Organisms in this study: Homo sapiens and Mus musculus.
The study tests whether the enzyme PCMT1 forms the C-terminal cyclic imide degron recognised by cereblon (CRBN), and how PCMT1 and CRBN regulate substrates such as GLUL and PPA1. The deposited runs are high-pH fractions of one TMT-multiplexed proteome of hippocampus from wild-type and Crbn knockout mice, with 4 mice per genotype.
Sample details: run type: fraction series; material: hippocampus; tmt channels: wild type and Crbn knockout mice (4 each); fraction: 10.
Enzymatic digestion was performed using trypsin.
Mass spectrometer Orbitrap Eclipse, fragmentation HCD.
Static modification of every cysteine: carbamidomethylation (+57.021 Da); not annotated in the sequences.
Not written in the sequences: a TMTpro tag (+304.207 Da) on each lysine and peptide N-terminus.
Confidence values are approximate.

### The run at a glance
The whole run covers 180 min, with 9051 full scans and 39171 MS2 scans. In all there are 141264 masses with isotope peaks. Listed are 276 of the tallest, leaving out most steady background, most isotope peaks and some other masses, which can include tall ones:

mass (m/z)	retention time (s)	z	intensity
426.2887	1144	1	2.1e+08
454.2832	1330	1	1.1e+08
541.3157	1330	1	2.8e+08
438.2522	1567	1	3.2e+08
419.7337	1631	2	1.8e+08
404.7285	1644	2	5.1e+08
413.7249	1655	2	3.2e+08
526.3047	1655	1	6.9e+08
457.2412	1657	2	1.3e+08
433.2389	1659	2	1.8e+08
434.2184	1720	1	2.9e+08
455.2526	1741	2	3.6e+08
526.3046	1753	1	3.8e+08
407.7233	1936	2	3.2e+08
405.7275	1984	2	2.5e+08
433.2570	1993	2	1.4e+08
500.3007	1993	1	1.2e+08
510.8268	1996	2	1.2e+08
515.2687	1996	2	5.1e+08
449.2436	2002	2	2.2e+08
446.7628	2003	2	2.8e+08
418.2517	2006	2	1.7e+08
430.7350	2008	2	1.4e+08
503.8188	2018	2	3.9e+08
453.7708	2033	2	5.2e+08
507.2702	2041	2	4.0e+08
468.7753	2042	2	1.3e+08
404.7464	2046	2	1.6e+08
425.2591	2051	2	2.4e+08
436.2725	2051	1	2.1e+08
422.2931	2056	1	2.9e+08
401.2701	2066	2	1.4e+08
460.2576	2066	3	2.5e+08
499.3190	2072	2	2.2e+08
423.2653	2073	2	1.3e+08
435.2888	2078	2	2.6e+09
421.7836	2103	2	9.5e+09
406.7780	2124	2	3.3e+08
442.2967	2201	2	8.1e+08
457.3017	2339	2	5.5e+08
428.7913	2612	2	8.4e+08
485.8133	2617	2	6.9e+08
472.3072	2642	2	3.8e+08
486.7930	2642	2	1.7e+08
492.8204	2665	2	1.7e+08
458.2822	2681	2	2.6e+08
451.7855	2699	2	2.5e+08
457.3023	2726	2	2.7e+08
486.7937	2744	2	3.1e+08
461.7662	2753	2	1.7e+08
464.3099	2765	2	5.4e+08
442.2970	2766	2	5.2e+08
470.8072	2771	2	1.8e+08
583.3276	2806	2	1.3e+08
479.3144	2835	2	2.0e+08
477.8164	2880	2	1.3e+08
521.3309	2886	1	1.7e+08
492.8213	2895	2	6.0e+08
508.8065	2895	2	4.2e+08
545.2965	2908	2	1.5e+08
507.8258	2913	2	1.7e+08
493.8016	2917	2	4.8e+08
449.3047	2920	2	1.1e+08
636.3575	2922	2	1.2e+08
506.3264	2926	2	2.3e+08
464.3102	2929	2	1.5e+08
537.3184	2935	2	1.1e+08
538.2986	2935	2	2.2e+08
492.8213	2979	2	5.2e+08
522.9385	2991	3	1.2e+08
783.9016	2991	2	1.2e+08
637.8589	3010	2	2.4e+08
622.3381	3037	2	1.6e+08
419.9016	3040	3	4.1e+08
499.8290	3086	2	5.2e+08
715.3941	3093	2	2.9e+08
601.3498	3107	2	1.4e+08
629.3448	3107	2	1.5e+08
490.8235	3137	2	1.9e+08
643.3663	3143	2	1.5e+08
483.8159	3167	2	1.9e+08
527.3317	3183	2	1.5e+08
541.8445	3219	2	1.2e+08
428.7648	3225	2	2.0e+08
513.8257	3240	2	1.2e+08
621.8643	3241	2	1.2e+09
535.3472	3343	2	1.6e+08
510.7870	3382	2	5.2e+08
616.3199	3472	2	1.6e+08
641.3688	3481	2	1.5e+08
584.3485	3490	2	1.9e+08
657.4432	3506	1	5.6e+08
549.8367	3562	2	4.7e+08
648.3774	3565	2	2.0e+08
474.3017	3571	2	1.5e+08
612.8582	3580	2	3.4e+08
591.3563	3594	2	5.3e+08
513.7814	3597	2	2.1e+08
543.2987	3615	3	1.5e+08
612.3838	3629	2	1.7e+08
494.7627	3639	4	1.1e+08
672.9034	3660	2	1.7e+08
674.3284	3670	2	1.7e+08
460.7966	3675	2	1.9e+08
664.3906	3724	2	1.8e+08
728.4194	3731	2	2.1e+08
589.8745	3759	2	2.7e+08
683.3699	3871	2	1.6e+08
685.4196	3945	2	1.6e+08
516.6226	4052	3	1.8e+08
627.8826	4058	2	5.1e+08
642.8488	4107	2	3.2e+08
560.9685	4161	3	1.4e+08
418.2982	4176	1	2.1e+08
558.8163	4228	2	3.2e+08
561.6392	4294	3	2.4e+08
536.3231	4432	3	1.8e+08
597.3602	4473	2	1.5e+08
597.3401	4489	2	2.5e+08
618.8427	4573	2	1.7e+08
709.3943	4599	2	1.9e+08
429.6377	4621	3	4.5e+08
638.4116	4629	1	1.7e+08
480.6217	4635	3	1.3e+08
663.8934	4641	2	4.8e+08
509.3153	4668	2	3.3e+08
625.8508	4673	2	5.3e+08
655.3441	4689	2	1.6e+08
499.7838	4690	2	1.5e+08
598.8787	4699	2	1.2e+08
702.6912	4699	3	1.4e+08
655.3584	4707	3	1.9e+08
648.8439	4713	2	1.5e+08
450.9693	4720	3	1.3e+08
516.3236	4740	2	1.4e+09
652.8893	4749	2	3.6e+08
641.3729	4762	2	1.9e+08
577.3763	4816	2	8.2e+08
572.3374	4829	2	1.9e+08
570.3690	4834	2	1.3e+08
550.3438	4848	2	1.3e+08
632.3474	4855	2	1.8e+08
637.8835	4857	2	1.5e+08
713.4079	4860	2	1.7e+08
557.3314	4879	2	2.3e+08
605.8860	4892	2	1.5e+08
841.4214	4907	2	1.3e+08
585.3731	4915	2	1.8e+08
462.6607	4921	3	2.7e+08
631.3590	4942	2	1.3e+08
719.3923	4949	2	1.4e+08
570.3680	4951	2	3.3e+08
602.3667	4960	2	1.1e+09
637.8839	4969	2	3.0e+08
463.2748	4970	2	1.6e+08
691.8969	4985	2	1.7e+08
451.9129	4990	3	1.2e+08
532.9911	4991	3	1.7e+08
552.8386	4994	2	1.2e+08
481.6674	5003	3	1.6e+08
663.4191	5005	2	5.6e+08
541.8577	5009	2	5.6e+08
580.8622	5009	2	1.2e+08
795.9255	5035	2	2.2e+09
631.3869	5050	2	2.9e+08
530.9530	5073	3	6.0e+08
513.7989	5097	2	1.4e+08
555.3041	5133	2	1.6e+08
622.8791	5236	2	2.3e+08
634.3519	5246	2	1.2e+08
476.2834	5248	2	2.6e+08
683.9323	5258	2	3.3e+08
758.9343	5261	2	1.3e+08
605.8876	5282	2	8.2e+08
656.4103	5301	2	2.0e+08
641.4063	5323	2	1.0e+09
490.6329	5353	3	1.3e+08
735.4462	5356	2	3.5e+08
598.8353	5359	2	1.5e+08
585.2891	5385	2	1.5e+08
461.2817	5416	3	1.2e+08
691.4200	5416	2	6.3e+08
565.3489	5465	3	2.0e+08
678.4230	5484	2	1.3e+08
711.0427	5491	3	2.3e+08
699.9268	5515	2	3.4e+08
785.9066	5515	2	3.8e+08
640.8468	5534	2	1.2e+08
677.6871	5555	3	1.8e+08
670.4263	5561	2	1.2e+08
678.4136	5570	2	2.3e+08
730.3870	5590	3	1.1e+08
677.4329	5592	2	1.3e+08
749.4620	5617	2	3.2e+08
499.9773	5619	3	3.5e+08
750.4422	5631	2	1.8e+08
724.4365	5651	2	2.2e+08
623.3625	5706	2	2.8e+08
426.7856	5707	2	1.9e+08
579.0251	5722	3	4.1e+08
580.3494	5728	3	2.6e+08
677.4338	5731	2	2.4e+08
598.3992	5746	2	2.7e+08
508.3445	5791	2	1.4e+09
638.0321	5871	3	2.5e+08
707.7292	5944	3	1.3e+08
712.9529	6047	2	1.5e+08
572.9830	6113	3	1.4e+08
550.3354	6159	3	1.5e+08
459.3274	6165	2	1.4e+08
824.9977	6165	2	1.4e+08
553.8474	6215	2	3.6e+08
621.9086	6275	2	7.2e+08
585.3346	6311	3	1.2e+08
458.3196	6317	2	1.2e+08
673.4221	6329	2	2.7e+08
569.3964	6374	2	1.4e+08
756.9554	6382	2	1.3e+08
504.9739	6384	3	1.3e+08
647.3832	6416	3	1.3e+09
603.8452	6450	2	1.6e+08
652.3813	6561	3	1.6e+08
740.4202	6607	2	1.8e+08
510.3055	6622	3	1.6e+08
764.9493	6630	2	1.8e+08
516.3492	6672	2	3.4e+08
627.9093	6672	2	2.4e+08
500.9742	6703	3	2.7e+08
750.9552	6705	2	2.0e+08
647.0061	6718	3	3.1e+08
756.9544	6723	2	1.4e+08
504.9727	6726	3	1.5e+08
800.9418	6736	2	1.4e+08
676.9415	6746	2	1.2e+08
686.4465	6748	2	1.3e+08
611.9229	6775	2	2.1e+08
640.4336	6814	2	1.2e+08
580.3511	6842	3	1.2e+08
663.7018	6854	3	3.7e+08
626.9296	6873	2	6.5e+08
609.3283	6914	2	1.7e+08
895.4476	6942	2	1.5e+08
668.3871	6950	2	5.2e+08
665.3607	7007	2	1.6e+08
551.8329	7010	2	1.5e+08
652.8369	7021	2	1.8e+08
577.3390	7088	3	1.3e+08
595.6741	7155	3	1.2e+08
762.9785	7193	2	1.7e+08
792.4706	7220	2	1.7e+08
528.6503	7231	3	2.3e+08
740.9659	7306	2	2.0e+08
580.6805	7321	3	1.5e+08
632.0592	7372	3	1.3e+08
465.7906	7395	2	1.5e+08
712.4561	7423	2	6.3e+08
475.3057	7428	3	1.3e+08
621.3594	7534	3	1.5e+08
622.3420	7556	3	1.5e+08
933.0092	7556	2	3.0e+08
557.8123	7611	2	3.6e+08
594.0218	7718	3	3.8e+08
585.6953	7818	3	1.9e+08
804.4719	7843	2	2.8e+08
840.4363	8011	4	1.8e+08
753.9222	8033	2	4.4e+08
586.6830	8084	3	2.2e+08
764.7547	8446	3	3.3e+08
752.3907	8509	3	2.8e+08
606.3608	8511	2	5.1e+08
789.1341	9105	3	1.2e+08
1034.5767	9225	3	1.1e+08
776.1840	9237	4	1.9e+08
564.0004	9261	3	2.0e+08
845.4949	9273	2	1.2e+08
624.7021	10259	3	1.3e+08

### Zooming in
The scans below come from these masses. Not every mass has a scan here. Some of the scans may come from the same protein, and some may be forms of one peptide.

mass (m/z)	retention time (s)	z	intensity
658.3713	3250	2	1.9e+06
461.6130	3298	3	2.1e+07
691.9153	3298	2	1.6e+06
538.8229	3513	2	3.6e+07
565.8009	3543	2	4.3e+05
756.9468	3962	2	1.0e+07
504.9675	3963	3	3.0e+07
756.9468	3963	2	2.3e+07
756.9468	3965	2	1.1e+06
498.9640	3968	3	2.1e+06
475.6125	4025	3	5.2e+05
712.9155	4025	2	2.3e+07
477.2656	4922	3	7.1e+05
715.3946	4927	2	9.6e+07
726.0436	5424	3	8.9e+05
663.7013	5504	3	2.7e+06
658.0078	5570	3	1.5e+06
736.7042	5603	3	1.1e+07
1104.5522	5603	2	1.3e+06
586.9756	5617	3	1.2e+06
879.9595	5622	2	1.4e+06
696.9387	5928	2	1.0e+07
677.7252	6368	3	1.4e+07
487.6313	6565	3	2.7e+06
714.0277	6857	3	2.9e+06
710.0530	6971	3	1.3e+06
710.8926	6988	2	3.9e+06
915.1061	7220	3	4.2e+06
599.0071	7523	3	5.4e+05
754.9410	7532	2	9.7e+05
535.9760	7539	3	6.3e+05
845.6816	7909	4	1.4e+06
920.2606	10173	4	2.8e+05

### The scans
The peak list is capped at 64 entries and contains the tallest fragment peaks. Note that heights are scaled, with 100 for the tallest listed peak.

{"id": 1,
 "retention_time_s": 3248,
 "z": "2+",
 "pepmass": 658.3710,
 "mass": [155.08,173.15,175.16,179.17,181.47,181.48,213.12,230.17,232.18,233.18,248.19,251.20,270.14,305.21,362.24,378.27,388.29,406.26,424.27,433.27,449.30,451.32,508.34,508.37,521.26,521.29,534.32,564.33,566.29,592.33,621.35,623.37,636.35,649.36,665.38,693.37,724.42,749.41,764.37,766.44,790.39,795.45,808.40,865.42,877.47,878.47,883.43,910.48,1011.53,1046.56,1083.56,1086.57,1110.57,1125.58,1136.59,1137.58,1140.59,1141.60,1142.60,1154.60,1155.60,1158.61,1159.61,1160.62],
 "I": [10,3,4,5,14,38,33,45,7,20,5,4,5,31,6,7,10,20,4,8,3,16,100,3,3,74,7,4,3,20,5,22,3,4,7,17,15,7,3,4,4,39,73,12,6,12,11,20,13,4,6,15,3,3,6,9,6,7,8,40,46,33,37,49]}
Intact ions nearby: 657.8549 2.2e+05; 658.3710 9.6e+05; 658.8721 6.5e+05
Proposed sequence: TDATDGK
Match confidence: 0.99
Next best: none close
Peak annotations: 305.21 [whole tag]; 378.27 [a1]; 406.26 [b1]; 451.32 [y1]; 508.34 [y2]; 521.29 [b2]; 564.33 [a3]; 592.33 [b3]; 623.37 [y3]; 665.38 [a4]; 693.37 [b4]; 724.42 [y4]; 790.39 [b5-H2O]; 795.45 [y5]; 808.40 [b5]; 865.42 [b6]; 910.48 [y6]

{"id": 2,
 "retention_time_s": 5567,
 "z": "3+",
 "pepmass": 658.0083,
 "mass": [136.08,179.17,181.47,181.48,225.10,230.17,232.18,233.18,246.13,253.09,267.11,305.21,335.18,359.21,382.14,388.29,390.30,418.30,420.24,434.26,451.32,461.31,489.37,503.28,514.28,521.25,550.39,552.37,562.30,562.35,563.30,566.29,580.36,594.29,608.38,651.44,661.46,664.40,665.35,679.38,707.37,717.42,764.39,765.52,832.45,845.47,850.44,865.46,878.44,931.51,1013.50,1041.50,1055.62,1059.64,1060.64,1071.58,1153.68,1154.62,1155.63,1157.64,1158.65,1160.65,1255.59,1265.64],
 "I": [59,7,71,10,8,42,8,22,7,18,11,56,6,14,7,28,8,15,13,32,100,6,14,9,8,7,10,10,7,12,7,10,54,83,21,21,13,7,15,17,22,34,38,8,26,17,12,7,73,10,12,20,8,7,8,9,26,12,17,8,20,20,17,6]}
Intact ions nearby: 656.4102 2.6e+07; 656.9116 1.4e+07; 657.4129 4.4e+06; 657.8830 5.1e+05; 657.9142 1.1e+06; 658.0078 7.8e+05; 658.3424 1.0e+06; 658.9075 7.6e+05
Proposed sequence: ECIGNYVDHEK
Match confidence: 0.99
Next best: none close
Peak annotations: 136.08 [immonium Y]; 225.10 [int DH-CO]; 253.09 [int DH]; 267.11 [int HE]; 305.21 [whole tag]; 359.21 [y3^2+]; 382.14 [int DHE]; 434.26 [b1]; 451.32 [y1]; 562.35 [y2-H2O]; 566.29 [a2]; 580.36 [y2]; 594.29 [b2]; 679.38 [a3]; 707.37 [b3]; 717.42 [y3]; 764.39 [b4]; 832.45 [y4]; 850.44 [a5]; 878.44 [b5]; 931.51 [y5]; 1013.50 [a6]; 1041.50 [b6]; 1255.59 [b8]; 1265.64 [y8]

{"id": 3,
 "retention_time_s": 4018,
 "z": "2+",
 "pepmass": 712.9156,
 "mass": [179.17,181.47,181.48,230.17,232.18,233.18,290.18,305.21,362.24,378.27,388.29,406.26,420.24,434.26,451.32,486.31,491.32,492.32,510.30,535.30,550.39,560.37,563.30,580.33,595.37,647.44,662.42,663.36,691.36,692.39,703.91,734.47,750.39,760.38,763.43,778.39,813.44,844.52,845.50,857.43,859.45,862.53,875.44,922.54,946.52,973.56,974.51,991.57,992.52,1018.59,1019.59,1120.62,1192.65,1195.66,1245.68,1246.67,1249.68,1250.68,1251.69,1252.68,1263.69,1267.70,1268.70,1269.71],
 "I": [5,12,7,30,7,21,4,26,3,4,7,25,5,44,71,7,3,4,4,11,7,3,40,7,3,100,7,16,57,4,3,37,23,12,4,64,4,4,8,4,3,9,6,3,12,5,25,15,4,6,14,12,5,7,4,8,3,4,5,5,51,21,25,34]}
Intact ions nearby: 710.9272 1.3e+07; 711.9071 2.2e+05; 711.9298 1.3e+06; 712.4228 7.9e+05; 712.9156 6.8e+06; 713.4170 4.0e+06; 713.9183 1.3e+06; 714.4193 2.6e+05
Proposed sequence: EEQSPVK
Match confidence: 0.99
Next best: none close
Peak annotations: 305.21 [whole tag]; 406.26 [a1]; 434.26 [b1]; 451.32 [y1]; 535.30 [a2]; 550.39 [y2]; 563.30 [b2]; 647.44 [y3]; 663.36 [a3]; 691.36 [b3]; 703.91 [precursor-H2O^2+]; 734.47 [y4]; 750.39 [a4]; 760.38 [b4-H2O]; 778.39 [b4]; 844.52 [y5-H2O]; 845.50 [y5-NH3]; 857.43 [b5-H2O]; 862.53 [y5]; 875.44 [b5]; 946.52 [a6]; 973.56 [y6-H2O]; 974.51 [b6]; 991.57 [y6]

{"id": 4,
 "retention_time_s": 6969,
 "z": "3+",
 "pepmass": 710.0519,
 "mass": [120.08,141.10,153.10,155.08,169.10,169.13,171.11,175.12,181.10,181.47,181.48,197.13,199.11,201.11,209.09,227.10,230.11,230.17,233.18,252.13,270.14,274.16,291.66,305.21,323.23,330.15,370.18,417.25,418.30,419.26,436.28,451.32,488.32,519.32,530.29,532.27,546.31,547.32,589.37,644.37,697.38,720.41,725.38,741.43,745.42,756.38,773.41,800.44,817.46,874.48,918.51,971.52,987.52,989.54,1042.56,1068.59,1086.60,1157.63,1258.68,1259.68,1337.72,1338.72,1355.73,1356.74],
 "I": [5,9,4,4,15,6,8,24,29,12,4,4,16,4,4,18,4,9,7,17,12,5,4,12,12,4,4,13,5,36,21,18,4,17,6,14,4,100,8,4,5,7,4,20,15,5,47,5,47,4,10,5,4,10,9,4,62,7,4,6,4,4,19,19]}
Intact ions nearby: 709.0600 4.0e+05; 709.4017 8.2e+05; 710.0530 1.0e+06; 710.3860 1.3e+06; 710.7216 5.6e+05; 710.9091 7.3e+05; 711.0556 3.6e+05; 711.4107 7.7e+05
Proposed sequence: NQPEPTAPATPMTSLLR
Match confidence: 0.99
Next best: none close
Peak annotations: 141.10 [int AP-CO]; 169.10 [int AP]; 171.11 [int PT-CO]; 175.12 [y1]; 181.10 [int PT-H2O]; 199.11 [int PT]; 209.09 [int PE-H2O]; 227.10 [int PE]; 252.13 [int PTA-H2O]; 270.14 [int PTA]; 305.21 [whole tag]; 330.15 [int TPM]; 419.26 [b1]; 488.32 [y4]; 519.32 [a2]; 530.29 [b2-NH3]; 547.32 [b2]; 589.37 [y5]; 644.37 [b3]; 720.41 [y6]; 745.42 [a4]; 756.38 [b4-NH3]; 773.41 [b4]; 800.44 [y7-NH3]; 817.46 [y7]; 918.51 [y8]; 971.52 [b6]; 989.54 [y9]; 1068.59 [y10-H2O]; 1086.60 [y10]; 1157.63 [y11]; 1258.68 [y12]; 1259.68 [y12 isotope]; 1337.72 [y13-H2O]; 1338.72 [y13-H2O isotope]; 1355.73 [y13]; 1356.74 [y13 isotope]

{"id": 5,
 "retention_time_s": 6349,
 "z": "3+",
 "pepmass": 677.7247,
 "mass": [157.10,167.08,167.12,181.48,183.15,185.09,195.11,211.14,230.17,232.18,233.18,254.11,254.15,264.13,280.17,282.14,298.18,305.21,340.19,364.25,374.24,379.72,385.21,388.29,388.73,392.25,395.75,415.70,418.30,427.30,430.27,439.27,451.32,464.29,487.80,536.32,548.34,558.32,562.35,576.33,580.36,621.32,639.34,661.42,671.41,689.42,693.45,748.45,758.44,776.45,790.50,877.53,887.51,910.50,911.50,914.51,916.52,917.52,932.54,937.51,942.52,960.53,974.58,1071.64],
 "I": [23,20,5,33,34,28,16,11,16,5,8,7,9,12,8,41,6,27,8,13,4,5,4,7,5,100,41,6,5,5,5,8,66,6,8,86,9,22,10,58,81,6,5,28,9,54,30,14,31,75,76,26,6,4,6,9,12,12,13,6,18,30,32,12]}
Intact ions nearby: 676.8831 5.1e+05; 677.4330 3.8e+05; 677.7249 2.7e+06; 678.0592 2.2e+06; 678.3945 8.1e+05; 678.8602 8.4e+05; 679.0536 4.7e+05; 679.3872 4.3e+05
Proposed sequence: SPSLSPSPPSPLEK
Match confidence: 0.50
Next best: SPSLSPSPPSPIEK, probability 0.50
The I/L forms fit the peaks equally well.
Peak annotations, assuming the first: 157.10 [int PS-CO]; 167.08 [int PS-H2O]; 167.12 [int PP-CO]; 183.15 [int PL-CO]; 185.09 [int PS]; 195.11 [int PP]; 211.14 [int PL]; 264.13 [int PSP-H2O]; 280.17 [int PSL-H2O]; 282.14 [int PSP]; 298.18 [int PSL]; 305.21 [whole tag]; 340.19 [int PLE]; 364.25 [a1]; 385.21 [int PSLS]; 392.25 [b1]; 395.75 [y4^2+]; 430.27 [y5-H2O^2+]; 439.27 [y5^2+]; 451.32 [y1]; 487.80 [y6^2+]; 536.32 [y7^2+]; 548.34 [a3]; 558.32 [b3-H2O]; 562.35 [y2-H2O]; 576.33 [b3]; 580.36 [y2]; 621.32 [int PPSPLE]; 661.42 [a4]; 671.41 [b4-H2O]; 689.42 [b4]; 693.45 [y3]; 748.45 [a5]; 758.44 [b5-H2O]; 776.45 [b5]; 790.50 [y4]; 877.53 [y5]; 932.54 [a7]; 942.52 [b7-H2O]; 960.53 [b7]; 974.58 [y6]; 1071.64 [y7]

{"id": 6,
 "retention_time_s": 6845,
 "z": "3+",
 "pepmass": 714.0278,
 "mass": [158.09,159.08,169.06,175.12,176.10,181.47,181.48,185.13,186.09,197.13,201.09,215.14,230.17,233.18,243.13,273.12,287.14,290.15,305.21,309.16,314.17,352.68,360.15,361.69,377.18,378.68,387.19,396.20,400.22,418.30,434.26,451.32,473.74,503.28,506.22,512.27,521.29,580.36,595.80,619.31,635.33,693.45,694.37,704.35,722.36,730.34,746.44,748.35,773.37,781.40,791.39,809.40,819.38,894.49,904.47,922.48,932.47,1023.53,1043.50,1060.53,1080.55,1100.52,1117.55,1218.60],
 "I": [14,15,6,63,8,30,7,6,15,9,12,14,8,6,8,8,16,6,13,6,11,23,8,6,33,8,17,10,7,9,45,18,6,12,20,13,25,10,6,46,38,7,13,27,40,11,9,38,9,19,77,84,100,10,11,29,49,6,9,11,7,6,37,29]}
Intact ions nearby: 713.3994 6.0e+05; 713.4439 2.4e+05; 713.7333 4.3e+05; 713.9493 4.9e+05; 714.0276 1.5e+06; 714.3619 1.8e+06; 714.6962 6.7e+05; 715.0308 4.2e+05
Proposed sequence: ESNSSLTGQLAELESDR
Match confidence: 0.99
Next best: none close
Peak annotations: 158.09 [y1-NH3]; 159.08 [int TG]; 175.12 [y1]; 185.13 [int LA]; 186.09 [int GQ]; 197.13 [int LT-H2O]; 201.09 [int AE]; 215.14 [int LT]; 243.13 [int EL]; 273.12 [y2-NH3]; 287.14 [int TGQ]; 290.15 [y2]; 305.21 [whole tag]; 314.17 [int LAE]; 360.15 [y3-NH3]; 377.18 [y3]; 400.22 [int LTGQ]; 434.26 [b1]; 503.28 [b2-H2O]; 506.22 [y4]; 521.29 [b2]; 619.31 [y5]; 635.33 [b3]; 694.37 [a4]; 704.35 [b4-H2O]; 722.36 [b4]; 730.34 [y6-H2O]; 748.35 [y6]; 781.40 [a5]; 791.39 [b5-H2O]; 809.40 [b5]; 819.38 [y7]; 894.49 [a6]; 904.47 [b6-H2O]; 922.48 [b6]; 932.47 [y8]; 1023.53 [b7]; 1043.50 [y9-NH3]; 1060.53 [y9]; 1080.55 [b8]; 1100.52 [y10-NH3]; 1117.55 [y10]; 1218.60 [y11]

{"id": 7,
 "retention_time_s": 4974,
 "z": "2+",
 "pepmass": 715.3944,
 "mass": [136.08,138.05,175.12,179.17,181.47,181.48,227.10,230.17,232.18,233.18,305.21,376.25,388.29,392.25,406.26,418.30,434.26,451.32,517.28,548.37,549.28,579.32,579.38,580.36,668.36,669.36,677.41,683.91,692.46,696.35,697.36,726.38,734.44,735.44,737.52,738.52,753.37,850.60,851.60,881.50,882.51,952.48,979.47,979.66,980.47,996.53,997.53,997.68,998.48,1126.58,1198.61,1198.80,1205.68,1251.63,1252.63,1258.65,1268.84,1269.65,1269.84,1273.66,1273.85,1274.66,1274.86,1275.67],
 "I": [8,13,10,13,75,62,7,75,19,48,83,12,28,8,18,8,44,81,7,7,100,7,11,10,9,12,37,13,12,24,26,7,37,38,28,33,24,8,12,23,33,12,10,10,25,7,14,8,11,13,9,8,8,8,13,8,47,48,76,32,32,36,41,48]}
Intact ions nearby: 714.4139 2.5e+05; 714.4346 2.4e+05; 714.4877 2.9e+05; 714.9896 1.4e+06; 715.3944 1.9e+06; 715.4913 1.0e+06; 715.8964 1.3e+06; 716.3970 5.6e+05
Proposed sequence: EDFGPEK
Match confidence: 0.99
Next best: none close
Peak annotations: 305.21 [whole tag]; 406.26 [a1]; 434.26 [b1]; 451.32 [y1]; 549.28 [b2]; 580.36 [y2]; 668.36 [a3]; 677.41 [y3]; 696.35 [b3]; 734.44 [y4]; 753.37 [b4]; 881.50 [y5]; 979.47 [b6]; 996.53 [y6]

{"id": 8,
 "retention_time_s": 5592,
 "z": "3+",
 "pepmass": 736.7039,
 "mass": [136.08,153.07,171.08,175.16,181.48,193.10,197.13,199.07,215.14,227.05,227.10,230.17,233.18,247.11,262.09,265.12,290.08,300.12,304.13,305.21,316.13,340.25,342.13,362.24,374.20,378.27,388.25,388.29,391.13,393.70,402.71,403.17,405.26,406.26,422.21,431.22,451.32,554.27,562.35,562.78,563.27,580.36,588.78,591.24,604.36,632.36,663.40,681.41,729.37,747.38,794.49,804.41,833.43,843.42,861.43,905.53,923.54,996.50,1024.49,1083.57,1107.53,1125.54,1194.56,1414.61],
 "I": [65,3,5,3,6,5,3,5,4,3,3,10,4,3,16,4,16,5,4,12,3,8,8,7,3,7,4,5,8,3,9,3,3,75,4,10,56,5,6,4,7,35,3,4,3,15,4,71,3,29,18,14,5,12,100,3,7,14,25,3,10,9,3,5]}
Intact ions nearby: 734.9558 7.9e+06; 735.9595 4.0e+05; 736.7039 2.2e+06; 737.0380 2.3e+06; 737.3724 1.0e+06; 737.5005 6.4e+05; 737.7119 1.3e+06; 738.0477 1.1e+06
Proposed sequence: TPEDGGYTCEITEK
Match confidence: 0.99
Next best: none close
Peak annotations: 136.08 [immonium Y]; 197.13 [int IT-H2O]; 215.14 [int IT]; 227.10 [int PE]; 247.11 [int YT-H2O]; 262.09 [int TC]; 265.12 [int YT]; 290.08 [int CE]; 305.21 [whole tag]; 342.13 [int PED]; 378.27 [a1]; 391.13 [int TCE]; 403.17 [int CEI]; 406.26 [b1]; 451.32 [y1]; 562.35 [y2-H2O]; 580.36 [y2]; 604.36 [a3]; 632.36 [b3]; 663.40 [y3-H2O]; 681.41 [y3]; 729.37 [b4-H2O]; 747.38 [b4]; 794.49 [y4]; 804.41 [b5]; 833.43 [a6]; 843.42 [b6-H2O]; 861.43 [b6]; 905.53 [y5-H2O]; 923.54 [y5]; 996.50 [a7]; 1024.49 [b7]; 1083.57 [y6]; 1107.53 [b8-H2O]; 1125.54 [b8]; 1414.61 [b10]

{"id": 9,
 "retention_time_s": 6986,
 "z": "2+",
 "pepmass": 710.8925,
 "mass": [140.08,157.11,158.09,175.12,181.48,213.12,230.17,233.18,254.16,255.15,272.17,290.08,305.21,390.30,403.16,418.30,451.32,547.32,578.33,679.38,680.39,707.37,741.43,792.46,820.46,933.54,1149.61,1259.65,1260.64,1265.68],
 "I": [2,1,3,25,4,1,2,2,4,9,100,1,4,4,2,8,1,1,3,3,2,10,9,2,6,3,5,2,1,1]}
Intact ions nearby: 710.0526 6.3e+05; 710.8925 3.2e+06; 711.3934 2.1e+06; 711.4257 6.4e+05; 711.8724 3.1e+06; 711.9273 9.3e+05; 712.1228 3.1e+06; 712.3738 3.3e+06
Proposed sequence: LCELLTDPR
Match confidence: 0.99
Next best: none close
Peak annotations: 157.11 [y1-H2O]; 158.09 [y1-NH3]; 175.12 [y1]; 254.16 [y2-H2O]; 255.15 [y2-NH3]; 272.17 [y2]; 290.08 [int CE]; 305.21 [whole tag]; 390.30 [a1]; 403.16 [int CEL]; 418.30 [b1]; 578.33 [b2]; 679.38 [a3]; 707.37 [b3]; 792.46 [a4]; 820.46 [b4]; 933.54 [b5]; 1149.61 [b7]

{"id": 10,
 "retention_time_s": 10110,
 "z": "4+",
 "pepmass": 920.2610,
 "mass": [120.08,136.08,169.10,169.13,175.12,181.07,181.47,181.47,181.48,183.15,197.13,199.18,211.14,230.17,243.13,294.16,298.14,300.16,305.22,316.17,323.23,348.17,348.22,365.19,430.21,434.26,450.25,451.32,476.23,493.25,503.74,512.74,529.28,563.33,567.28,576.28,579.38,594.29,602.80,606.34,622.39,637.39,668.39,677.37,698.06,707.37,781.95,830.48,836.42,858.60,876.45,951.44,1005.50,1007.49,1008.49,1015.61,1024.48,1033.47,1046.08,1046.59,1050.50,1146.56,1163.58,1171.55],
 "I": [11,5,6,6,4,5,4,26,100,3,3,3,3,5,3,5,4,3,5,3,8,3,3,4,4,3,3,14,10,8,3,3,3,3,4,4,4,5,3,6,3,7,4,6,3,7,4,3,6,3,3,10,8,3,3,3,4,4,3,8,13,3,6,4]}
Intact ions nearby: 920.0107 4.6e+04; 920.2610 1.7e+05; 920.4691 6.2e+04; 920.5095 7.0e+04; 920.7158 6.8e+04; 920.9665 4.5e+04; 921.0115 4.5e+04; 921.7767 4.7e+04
Proposed sequence: unassigned

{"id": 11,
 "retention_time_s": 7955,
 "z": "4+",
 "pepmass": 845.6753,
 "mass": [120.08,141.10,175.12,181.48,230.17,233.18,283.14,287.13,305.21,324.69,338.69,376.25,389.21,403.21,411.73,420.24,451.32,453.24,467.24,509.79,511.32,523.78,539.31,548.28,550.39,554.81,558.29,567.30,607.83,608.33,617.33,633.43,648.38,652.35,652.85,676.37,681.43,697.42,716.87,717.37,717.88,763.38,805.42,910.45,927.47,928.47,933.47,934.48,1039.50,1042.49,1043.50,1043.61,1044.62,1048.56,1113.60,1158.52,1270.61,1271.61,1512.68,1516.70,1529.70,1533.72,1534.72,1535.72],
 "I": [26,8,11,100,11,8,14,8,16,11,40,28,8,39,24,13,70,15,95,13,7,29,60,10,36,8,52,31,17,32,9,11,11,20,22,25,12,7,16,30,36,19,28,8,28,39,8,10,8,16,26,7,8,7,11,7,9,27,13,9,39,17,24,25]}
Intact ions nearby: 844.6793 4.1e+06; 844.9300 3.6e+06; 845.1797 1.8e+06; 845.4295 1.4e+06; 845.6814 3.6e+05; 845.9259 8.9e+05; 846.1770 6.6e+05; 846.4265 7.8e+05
Proposed sequence: AYHEQLSVAEITSSCFEPNSQM[Oxidation]VK
Match confidence: 0.99
Next best: none close
Peak annotations: 120.08 [immonium F]; 305.21 [whole tag]; 338.69 [b3^2+]; 376.25 [b1]; 403.21 [b4^2+]; 451.32 [y1]; 467.24 [b5^2+]; 511.32 [a2]; 523.78 [b6^2+]; 539.31 [b2]; 550.39 [y2]; 558.29 [b7-H2O^2+]; 567.30 [b7^2+]; 607.83 [b8-H2O^2+]; 633.43 [y3-CH4SO]; 648.38 [a3]; 652.35 [b9^2+]; 652.85 [b9^2+ isotope]; 676.37 [b3]; 697.42 [y3]; 716.87 [b10^2+]; 805.42 [b4]; 933.47 [b5]

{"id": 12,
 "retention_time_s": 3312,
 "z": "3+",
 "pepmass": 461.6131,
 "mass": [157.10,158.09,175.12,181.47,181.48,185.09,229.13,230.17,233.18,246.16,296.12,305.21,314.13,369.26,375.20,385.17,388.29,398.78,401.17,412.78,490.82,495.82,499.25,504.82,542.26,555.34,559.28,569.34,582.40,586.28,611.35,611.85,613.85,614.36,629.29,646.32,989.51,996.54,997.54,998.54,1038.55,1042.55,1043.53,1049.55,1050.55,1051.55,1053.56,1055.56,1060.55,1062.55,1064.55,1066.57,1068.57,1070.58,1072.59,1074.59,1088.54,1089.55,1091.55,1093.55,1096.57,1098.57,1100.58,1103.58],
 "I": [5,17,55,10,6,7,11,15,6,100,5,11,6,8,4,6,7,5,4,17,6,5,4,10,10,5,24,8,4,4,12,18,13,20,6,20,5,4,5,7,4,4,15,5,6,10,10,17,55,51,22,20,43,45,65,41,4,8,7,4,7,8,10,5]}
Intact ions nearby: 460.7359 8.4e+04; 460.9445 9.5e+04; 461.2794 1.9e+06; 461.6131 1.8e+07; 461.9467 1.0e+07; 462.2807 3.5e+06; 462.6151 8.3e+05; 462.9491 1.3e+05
Proposed sequence: KSPSEAR
Match confidence: 0.95
Next best: none close
Peak annotations: 158.09 [y1-NH3]; 175.12 [y1]; 229.13 [y2-NH3]; 246.16 [y2]; 296.12 [int PSE-H2O]; 305.21 [whole tag]; 314.13 [int PSE]; 369.26 [b1^2+]; 375.20 [y3]; 385.17 [int PSEA]; 401.17 [int SPSE]; 412.78 [b2^2+]; 495.82 [b4-H2O^2+]; 504.82 [b4^2+]; 542.26 [y5-NH3]; 559.28 [y5]; 569.34 [b5^2+]; 629.29 [y6-NH3]; 646.32 [y6]

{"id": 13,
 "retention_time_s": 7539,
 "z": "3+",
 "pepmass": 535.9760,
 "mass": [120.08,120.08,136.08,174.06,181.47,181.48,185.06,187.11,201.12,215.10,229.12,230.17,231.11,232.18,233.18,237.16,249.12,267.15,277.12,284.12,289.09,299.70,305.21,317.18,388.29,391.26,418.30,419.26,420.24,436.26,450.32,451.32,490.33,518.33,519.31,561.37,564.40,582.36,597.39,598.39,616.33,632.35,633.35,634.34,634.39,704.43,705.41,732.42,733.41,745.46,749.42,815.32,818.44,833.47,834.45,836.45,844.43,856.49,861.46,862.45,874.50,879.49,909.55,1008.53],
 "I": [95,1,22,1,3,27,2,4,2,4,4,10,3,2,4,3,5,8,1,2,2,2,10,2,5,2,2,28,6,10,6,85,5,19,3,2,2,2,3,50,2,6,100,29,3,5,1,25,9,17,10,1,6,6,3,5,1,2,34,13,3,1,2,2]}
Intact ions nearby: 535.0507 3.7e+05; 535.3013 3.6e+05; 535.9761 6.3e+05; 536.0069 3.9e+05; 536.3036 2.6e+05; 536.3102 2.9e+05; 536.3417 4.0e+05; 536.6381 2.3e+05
Proposed sequence: NVDVEFFK
Match confidence: 0.99
Next best: none close
Peak annotations: 120.08 [immonium F]; 187.11 [int VD-CO]; 201.12 [int VE-CO]; 215.10 [int VD]; 229.12 [int VE]; 249.12 [int EF-CO]; 277.12 [int EF]; 299.70 [y2^2+]; 305.21 [whole tag]; 391.26 [a1]; 419.26 [b1]; 451.32 [y1]; 490.33 [a2]; 518.33 [b2]; 598.39 [y2]; 616.33 [b3-NH3]; 633.35 [b3]; 704.43 [a4]; 732.42 [b4]; 745.46 [y3]; 833.47 [a5]; 844.43 [b5-NH3]; 856.49 [y4-H2O]; 861.46 [b5]; 874.50 [y4]; 1008.53 [b6]

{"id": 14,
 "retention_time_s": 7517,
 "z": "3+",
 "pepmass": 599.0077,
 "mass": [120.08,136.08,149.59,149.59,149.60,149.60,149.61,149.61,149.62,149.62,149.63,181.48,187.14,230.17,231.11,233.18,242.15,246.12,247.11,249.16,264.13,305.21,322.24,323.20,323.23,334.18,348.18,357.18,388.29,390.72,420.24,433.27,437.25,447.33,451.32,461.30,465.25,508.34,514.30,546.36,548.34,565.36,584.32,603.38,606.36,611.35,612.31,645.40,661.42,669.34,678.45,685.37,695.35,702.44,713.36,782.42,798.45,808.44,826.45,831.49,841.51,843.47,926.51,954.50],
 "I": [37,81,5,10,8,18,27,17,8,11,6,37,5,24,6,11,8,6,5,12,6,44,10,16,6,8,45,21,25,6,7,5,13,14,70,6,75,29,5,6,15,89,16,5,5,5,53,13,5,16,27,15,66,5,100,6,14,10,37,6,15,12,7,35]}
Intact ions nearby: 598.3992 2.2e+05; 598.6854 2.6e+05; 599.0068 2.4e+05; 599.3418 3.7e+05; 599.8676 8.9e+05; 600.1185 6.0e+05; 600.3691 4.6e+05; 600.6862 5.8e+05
Proposed sequence: CFTLQYLNK
Match confidence: 0.99
Next best: none close
Peak annotations: 120.08 [immonium F]; 136.08 [immonium Y]; 242.15 [int LQ]; 305.21 [whole tag]; 437.25 [a1]; 451.32 [y1]; 465.25 [b1]; 548.34 [y2-NH3]; 565.36 [y2]; 584.32 [a2]; 612.31 [b2]; 661.42 [y3-NH3]; 678.45 [y3]; 685.37 [a3]; 695.35 [b3-H2O]; 713.36 [b3]; 798.45 [a4]; 808.44 [b4-H2O]; 826.45 [b4]; 841.51 [y4]; 926.51 [a5]; 954.50 [b5]

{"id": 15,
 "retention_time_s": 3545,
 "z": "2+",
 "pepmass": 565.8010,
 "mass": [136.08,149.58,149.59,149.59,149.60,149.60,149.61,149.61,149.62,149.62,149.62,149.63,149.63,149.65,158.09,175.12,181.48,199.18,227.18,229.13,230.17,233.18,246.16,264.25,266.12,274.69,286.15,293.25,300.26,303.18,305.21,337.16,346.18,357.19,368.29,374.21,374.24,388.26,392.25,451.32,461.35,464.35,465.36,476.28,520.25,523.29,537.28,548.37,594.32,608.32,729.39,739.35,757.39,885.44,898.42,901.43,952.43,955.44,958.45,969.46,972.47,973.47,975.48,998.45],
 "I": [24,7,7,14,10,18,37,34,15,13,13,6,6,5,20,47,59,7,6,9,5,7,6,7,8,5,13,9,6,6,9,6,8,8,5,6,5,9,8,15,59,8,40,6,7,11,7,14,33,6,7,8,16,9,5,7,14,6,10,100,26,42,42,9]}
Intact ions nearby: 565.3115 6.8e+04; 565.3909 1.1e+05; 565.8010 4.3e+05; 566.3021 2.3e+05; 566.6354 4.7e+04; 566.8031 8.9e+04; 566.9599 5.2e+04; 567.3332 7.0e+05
Proposed sequence: SMAYAGAR
Match confidence: 0.99
Next best: none close
Peak annotations: 136.08 [immonium Y]; 158.09 [y1-NH3]; 175.12 [y1]; 229.13 [y2-NH3]; 246.16 [y2]; 286.15 [y3-NH3]; 303.18 [y3]; 305.21 [whole tag]; 357.19 [y4-NH3]; 374.21 [y4]; 392.25 [b1]; 520.25 [y5-NH3]; 523.29 [b2]; 537.28 [y5]; 594.32 [b3]; 608.32 [y6]; 729.39 [a4]; 739.35 [y7]; 757.39 [b4]; 885.44 [b6]

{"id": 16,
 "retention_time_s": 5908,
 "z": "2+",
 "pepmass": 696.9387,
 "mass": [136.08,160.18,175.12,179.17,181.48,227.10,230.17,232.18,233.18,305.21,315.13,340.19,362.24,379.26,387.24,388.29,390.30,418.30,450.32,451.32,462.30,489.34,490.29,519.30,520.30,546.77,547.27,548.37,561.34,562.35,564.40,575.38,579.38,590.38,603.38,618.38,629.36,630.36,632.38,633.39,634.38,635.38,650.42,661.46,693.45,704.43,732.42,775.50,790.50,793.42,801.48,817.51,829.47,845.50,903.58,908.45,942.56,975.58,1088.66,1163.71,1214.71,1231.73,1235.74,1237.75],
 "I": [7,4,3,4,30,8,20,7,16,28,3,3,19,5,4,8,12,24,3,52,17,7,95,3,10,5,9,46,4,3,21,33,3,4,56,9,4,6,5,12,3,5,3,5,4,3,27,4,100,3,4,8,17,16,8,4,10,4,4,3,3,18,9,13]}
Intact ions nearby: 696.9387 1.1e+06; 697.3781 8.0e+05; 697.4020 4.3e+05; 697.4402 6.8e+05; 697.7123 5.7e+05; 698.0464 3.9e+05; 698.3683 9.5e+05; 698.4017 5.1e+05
Proposed sequence: IAENLPK
Match confidence: 0.80
Next best: something unlisted, probability 0.20
Peak annotations: 305.21 [whole tag]; 315.13 [int AEN]; 390.30 [a1]; 418.30 [b1]; 451.32 [y1]; 489.34 [b2]; 548.37 [y2]; 590.38 [a3]; 618.38 [b3]; 661.46 [y3]; 704.43 [a4]; 732.42 [b4]; 775.50 [y4]; 817.51 [a5]; 845.50 [b5]; 942.56 [b6]; 975.58 [y6]
Likely also present: GQIPEIK (2+), giving 490.29 [b2]; 564.40 [y2]; 603.38 [b3]; 693.45 [y3]; 790.50 [y4]; 829.47 [b5]; 903.58 [y5]

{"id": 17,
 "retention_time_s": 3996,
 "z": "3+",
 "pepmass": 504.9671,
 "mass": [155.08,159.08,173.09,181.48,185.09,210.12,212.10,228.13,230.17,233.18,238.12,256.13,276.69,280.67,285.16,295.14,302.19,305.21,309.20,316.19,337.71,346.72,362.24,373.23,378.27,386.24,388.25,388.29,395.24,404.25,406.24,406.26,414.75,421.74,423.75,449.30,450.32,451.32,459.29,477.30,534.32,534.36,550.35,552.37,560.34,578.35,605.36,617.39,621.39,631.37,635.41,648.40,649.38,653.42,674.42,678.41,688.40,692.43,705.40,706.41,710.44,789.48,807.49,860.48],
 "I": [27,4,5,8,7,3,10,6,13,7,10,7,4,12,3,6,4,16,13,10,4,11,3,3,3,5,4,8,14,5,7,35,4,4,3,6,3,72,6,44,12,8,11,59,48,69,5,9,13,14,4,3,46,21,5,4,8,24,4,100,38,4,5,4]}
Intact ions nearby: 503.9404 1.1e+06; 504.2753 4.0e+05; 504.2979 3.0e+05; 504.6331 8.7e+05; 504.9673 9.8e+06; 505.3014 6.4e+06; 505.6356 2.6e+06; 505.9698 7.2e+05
Proposed sequence: TATAGPGTTK
Match confidence: 0.99
Next best: none close
Peak annotations: 155.08 [int GP]; 159.08 [int GT]; 173.09 [int AT]; 212.10 [int GPG]; 238.12 [int PGT-H2O]; 256.13 [int PGT]; 276.69 [y2^2+]; 305.21 [whole tag]; 346.72 [y4-H2O^2+]; 378.27 [a1]; 395.24 [y5-H2O^2+]; 404.25 [y5^2+]; 406.26 [b1]; 423.75 [y6-H2O^2+]; 449.30 [a2]; 451.32 [y1]; 459.29 [b2-H2O]; 477.30 [b2]; 534.36 [y2-H2O]; 550.35 [a3]; 552.37 [y2]; 560.34 [b3-H2O]; 578.35 [b3]; 621.39 [a4]; 631.37 [b4-H2O]; 635.41 [y3-H2O]; 649.38 [b4]; 653.42 [y3]; 678.41 [a5]; 688.40 [b5-H2O]; 692.43 [y4-H2O]; 706.41 [b5]; 710.44 [y4]; 789.48 [y5-H2O]; 807.49 [y5]; 860.48 [b7]

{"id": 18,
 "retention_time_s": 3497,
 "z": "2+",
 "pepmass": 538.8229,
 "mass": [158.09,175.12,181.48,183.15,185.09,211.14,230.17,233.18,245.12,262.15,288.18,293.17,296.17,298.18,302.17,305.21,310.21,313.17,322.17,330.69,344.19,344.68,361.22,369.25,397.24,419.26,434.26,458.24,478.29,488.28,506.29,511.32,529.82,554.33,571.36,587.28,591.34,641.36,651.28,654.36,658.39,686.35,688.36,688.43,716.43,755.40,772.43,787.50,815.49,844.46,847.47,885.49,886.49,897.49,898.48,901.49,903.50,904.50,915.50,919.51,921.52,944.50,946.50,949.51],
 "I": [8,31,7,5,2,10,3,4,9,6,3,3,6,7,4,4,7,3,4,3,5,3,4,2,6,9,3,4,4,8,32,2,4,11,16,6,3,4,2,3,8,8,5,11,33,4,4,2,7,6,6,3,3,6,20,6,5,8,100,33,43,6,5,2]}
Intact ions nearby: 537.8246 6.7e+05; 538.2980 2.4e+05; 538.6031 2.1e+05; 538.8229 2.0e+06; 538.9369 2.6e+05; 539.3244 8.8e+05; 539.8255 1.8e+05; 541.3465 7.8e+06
Proposed sequence: NSPLVSR
Match confidence: 0.99
Next best: none close
Peak annotations: 158.09 [y1-NH3]; 175.12 [y1]; 245.12 [y2-NH3]; 262.15 [y2]; 298.18 [int SPL]; 305.21 [whole tag]; 310.21 [int PLV]; 344.19 [y3-NH3]; 361.22 [y3]; 397.24 [int SPLV]; 419.26 [b1]; 478.29 [a2]; 488.28 [b2-H2O]; 506.29 [b2]; 529.82 [precursor-H2O^2+]; 554.33 [y5-NH3]; 571.36 [y5]; 641.36 [y6-NH3]; 658.39 [y6]; 688.43 [a4]; 716.43 [b4]; 787.50 [a5]; 815.49 [b5]

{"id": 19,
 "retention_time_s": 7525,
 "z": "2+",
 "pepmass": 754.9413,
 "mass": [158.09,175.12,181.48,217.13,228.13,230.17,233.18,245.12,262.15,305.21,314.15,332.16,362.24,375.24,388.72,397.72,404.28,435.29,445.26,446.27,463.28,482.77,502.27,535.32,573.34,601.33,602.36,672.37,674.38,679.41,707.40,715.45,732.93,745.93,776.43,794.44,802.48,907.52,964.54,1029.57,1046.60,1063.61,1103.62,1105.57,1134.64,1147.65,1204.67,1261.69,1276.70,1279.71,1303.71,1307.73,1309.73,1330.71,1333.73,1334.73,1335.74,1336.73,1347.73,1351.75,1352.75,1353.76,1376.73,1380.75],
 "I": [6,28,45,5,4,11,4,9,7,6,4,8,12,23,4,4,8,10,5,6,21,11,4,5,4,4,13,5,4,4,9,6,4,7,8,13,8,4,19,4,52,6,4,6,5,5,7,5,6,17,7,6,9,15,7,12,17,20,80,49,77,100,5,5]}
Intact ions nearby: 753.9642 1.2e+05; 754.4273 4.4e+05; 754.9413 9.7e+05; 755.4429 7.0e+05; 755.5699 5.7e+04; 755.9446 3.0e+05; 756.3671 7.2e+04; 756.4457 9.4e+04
Proposed sequence: GTPFSLGVALSR
Match confidence: 0.99
Next best: none close
Peak annotations: 158.09 [y1-NH3]; 175.12 [y1]; 228.13 [int GVA]; 245.12 [y2-NH3]; 262.15 [y2]; 305.21 [whole tag]; 314.15 [int PFS-H2O]; 332.16 [int PFS]; 362.24 [b1]; 375.24 [y3]; 435.29 [a2]; 446.27 [y4]; 463.28 [b2]; 502.27 [int PFSLG]; 601.33 [int PFSLGV]; 602.36 [y6]; 679.41 [a4]; 707.40 [b4]; 715.45 [y7]; 745.93 [precursor-H2O^2+]; 776.43 [b5-H2O]; 794.44 [b5]; 802.48 [y8]; 907.52 [b6]; 964.54 [b7]; 1029.57 [y10-NH3]; 1046.60 [y10]; 1063.61 [b8]; 1147.65 [y11]

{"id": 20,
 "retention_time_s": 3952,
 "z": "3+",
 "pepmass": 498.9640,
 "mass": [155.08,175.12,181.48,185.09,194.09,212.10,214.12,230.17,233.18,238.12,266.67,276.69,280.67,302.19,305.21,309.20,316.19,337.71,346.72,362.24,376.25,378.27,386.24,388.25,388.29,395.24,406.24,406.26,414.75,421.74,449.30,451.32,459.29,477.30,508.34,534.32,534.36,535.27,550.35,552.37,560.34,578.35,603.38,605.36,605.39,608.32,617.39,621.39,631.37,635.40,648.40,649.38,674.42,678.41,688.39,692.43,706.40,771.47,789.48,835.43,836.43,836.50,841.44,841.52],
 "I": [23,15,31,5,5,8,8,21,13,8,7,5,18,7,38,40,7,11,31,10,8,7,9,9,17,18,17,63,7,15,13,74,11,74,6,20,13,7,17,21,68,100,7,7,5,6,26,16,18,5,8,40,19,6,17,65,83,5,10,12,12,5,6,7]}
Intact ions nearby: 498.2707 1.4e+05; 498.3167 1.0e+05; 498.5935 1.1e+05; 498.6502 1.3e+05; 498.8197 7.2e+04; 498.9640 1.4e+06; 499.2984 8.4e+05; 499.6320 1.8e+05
Compared with scan 17, this peptide measures about 18.01 Da lighter. The peaks in common include scan 17's b1, b2, b3, b4, b5, y1, y2 and y2^2+. Shifted by that mass, divided by the ion's charge: that scan's y3 to 635.40, y4 to 692.43, y5 to 789.48, y5^2+ to 395.24.
Proposed sequence: TATAGPGT[Dehydrated]TK
Match confidence: 0.80
Next best: TATAGPGTT[Dehydrated]K, probability 0.05
The peaks do not settle the modification site.
Peak annotations, assuming the first: 155.08 [int GP]; 185.09 [int T[Dehydrated]T]; 212.10 [int GPG]; 238.12 [int PGT[Dehydrated]]; 276.69 [y2^2+]; 305.21 [whole tag]; 309.20 [y3-H2O^2+]; 337.71 [y4-H2O^2+]; 346.72 [y4^2+]; 378.27 [a1]; 386.24 [y5-H2O^2+]; 395.24 [y5^2+]; 406.26 [b1]; 414.75 [y6-H2O^2+]; 449.30 [a2]; 451.32 [y1]; 459.29 [b2-H2O]; 477.30 [b2]; 534.36 [y2-H2O]; 550.35 [a3]; 552.37 [y2]; 560.34 [b3-H2O]; 578.35 [b3]; 617.39 [y3-H2O]; 621.39 [a4]; 631.37 [b4-H2O]; 635.40 [y3]; 649.38 [b4]; 674.42 [y4-H2O]; 678.41 [a5]; 688.39 [b5-H2O]; 692.43 [y4]; 706.40 [b5]; 771.47 [y5-H2O]; 789.48 [y5]

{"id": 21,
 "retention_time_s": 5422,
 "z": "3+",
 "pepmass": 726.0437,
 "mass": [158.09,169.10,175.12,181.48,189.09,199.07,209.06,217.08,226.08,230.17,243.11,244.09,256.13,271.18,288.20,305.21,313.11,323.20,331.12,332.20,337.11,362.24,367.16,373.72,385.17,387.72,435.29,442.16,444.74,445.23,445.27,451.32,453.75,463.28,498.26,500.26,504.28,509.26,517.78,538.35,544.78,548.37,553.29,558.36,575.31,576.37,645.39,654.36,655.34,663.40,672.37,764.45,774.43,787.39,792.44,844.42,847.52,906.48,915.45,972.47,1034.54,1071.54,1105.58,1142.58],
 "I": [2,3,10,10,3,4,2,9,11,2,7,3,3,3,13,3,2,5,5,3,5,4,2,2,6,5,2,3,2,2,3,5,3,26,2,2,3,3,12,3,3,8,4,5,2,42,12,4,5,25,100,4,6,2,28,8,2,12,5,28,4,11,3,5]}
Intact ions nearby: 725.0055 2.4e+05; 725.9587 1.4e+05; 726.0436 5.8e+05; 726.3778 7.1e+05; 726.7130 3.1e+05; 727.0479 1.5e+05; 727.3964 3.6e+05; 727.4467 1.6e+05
Proposed sequence: GTISENQAVGAGDPASELR
Match confidence: 0.99
Next best: none close
Peak annotations: 158.09 [y1-NH3]; 169.10 [int PA]; 175.12 [y1]; 189.09 [int SE-CO]; 199.07 [int SE-H2O]; 217.08 [int SE]; 226.08 [int EN-H2O]; 243.11 [int NQ]; 244.09 [int EN]; 256.13 [int PAS]; 271.18 [y2-NH3]; 288.20 [y2]; 305.21 [whole tag]; 313.11 [int SEN-H2O]; 331.12 [int SEN]; 362.24 [b1]; 385.17 [int PASE]; 435.29 [a2]; 445.27 [b2-H2O]; 463.28 [b2]; 498.26 [int PASEL]; 504.28 [y4]; 548.37 [a3]; 558.36 [b3-H2O]; 575.31 [y5]; 576.37 [b3]; 645.39 [b4-H2O]; 654.36 [y6-H2O]; 655.34 [y6-NH3]; 663.40 [b4]; 672.37 [y6]; 764.45 [a5]; 774.43 [b5-H2O]; 787.39 [y7]; 792.44 [b5]; 844.42 [y8]; 906.48 [b6]; 915.45 [y9]; 972.47 [y10]; 1034.54 [b7]; 1071.54 [y11]; 1105.58 [b8]; 1142.58 [y12]

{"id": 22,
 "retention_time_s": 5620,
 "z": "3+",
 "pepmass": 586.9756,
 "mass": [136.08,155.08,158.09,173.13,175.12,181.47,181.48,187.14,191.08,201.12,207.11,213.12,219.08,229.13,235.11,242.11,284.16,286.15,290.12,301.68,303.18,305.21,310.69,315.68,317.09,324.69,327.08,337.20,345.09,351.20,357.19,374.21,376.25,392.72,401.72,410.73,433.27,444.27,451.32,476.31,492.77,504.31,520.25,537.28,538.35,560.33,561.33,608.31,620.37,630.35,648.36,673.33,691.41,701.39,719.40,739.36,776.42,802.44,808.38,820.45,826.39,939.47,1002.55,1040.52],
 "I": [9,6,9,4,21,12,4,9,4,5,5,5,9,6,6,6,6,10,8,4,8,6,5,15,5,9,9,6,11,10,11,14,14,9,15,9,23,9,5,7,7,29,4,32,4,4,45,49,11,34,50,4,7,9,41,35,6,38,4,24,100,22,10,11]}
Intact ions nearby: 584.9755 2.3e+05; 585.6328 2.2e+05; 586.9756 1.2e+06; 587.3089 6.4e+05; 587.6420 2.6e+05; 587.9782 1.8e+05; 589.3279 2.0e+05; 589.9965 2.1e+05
Against scan 15, this peptide measures about 628.32 Da heavier. The peaks in common include scan 15's y1, y3, y4, y5, y6 and y7.
Proposed sequence: AGAGSATLSMAYAGAR
Match confidence: 0.99
Next best: none close
Peak annotations: 136.08 [immonium Y]; 158.09 [y1-NH3]; 173.13 [int LS-CO]; 175.12 [y1]; 191.08 [int SM-CO]; 201.12 [int LS]; 207.11 [int AY-CO]; 219.08 [int SM]; 229.13 [y2-NH3]; 235.11 [int AY]; 286.15 [y3-NH3]; 290.12 [int SMA]; 303.18 [y3]; 305.21 [whole tag]; 357.19 [y4-NH3]; 374.21 [y4]; 376.25 [b1]; 433.27 [b2]; 476.31 [a3]; 504.31 [b3]; 520.25 [y5-NH3]; 537.28 [y5]; 561.33 [b4]; 608.31 [y6]; 620.37 [a5]; 630.35 [b5-H2O]; 648.36 [b5]; 691.41 [a6]; 701.39 [b6-H2O]; 719.40 [b6]; 739.36 [y7]; 802.44 [b7-H2O]; 808.38 [y8-H2O]; 820.45 [b7]; 826.39 [y8]; 939.47 [y9]; 1002.55 [b9-H2O]; 1040.52 [y10]

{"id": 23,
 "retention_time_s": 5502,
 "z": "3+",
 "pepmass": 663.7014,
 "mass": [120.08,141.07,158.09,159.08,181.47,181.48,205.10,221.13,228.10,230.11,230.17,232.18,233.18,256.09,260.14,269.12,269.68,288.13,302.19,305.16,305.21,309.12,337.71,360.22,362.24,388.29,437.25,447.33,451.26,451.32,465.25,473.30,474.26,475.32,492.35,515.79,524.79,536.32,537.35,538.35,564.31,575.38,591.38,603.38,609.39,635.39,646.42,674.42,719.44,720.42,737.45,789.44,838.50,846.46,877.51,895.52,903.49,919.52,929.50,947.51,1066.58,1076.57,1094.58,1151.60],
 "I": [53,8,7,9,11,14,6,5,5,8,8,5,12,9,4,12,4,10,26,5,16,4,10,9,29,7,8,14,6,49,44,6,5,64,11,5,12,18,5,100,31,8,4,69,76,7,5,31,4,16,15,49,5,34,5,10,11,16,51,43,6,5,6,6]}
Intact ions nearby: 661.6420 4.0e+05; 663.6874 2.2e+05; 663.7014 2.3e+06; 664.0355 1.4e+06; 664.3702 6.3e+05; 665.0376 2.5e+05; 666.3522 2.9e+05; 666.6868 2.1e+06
Proposed sequence: GIQADGTFGTQASK
Match confidence: 0.99
Next best: none close
Peak annotations: 120.08 [immonium F]; 141.07 [int GT-H2O]; 159.08 [int GT]; 205.10 [int FG]; 230.11 [int TQ]; 269.68 [y2^2+]; 305.21 [whole tag]; 360.22 [y4-H2O^2+]; 362.24 [b1]; 447.33 [a2]; 451.32 [y1]; 475.32 [b2]; 538.35 [y2]; 575.38 [a3]; 591.38 [y3-H2O]; 603.38 [b3]; 609.39 [y3]; 646.42 [a4]; 674.42 [b4]; 719.44 [y4-H2O]; 720.42 [y4-NH3]; 737.45 [y4]; 789.44 [b5]; 838.50 [y5]; 846.46 [b6]; 877.51 [y6-H2O]; 895.52 [y6]; 919.52 [a7]; 929.50 [b7-H2O]; 947.51 [b7]; 1066.58 [a8]; 1076.57 [b8-H2O]; 1094.58 [b8]; 1151.60 [b9]

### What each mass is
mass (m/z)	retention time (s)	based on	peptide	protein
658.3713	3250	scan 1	TDATDGK	Map1b
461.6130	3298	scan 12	KSPSEAR	Map1b
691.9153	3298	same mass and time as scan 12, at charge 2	KSPSEAR	Map1b
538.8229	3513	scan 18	NSPLVSR	Mdh2
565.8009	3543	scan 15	SMAYAGAR	Mdh2
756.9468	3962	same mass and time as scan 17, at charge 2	TATAGPGTTK	Map1b
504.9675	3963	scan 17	TATAGPGTTK	Map1b
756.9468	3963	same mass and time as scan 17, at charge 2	TATAGPGTTK	Map1b
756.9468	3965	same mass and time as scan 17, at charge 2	TATAGPGTTK	Map1b
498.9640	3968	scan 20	TATAGPGT[Dehydrated]TK (site uncertain)	Map1b
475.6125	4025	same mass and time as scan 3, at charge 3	EEQSPVK	Map1b (or a close relative)
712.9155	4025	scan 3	EEQSPVK	Map1b (or a close relative)
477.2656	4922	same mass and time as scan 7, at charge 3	EDFGPEK	Map1b
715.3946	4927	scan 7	EDFGPEK	Map1b
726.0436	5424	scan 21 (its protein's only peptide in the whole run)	GTISENQAVGAGDPASELR	Dctpp1 (rests on one peptide)
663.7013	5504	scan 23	GIQADGTFGTQASK	Tuba8
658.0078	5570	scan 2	ECIGNYVDHEK	Cacna1e
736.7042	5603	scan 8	TPEDGGYTCEITEK	Map1b
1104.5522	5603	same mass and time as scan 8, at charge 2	TPEDGGYTCEITEK	Map1b
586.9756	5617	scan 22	AGAGSATLSMAYAGAR	Mdh2
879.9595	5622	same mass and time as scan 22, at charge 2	AGAGSATLSMAYAGAR	Mdh2
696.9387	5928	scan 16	IAENLPK (uncertain)	Zfr, if the peptide is right
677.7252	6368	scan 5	SPSLSPSPPSPLEK (I or L uncertain)	Map1b
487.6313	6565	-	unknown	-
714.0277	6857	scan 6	ESNSSLTGQLAELESDR	Ccdc136
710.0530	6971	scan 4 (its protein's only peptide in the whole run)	NQPEPTAPATPMTSLLR	Slc6a13 (rests on one peptide)
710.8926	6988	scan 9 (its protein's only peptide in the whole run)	LCELLTDPR	Ppp4r2 (rests on one peptide)
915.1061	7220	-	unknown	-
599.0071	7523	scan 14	CFTLQYLNK	Map1b
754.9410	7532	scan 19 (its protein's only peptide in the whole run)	GTPFSLGVALSR	Cacna2d3 (rests on one peptide)
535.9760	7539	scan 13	NVDVEFFK	Map1b
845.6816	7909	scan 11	AYHEQLSVAEITSSCFEPNSQM[Oxidation]VK	Tuba8
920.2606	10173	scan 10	unknown	-

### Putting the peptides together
- Scans 1, 3, 5, 7, 8, 12, 13, 14, 17 and 20: 9 peptides of Microtubule-associated protein 1B (Map1b, P14873). These scans cover residues 382-390, 611-617, 1188-1194, 1251-1264, 1465-1471, 1928-1941, 2067-2073, 2330-2339 and 2367-2374 of its 2464 residues. 1 of the peptides could also come from a close relative.
- Scans 11 and 23: 2 peptides of Tubulin alpha-8 chain (Tuba8, Q9JJZ2). These scans cover residues 29-42 and 281-304 of its 449 residues.
- Scans 15, 18 and 22: 3 peptides of Malate dehydrogenase, mitochondrial (Mdh2, P08249). These scans cover residues 46-52 and 242-257 of its 338 residues.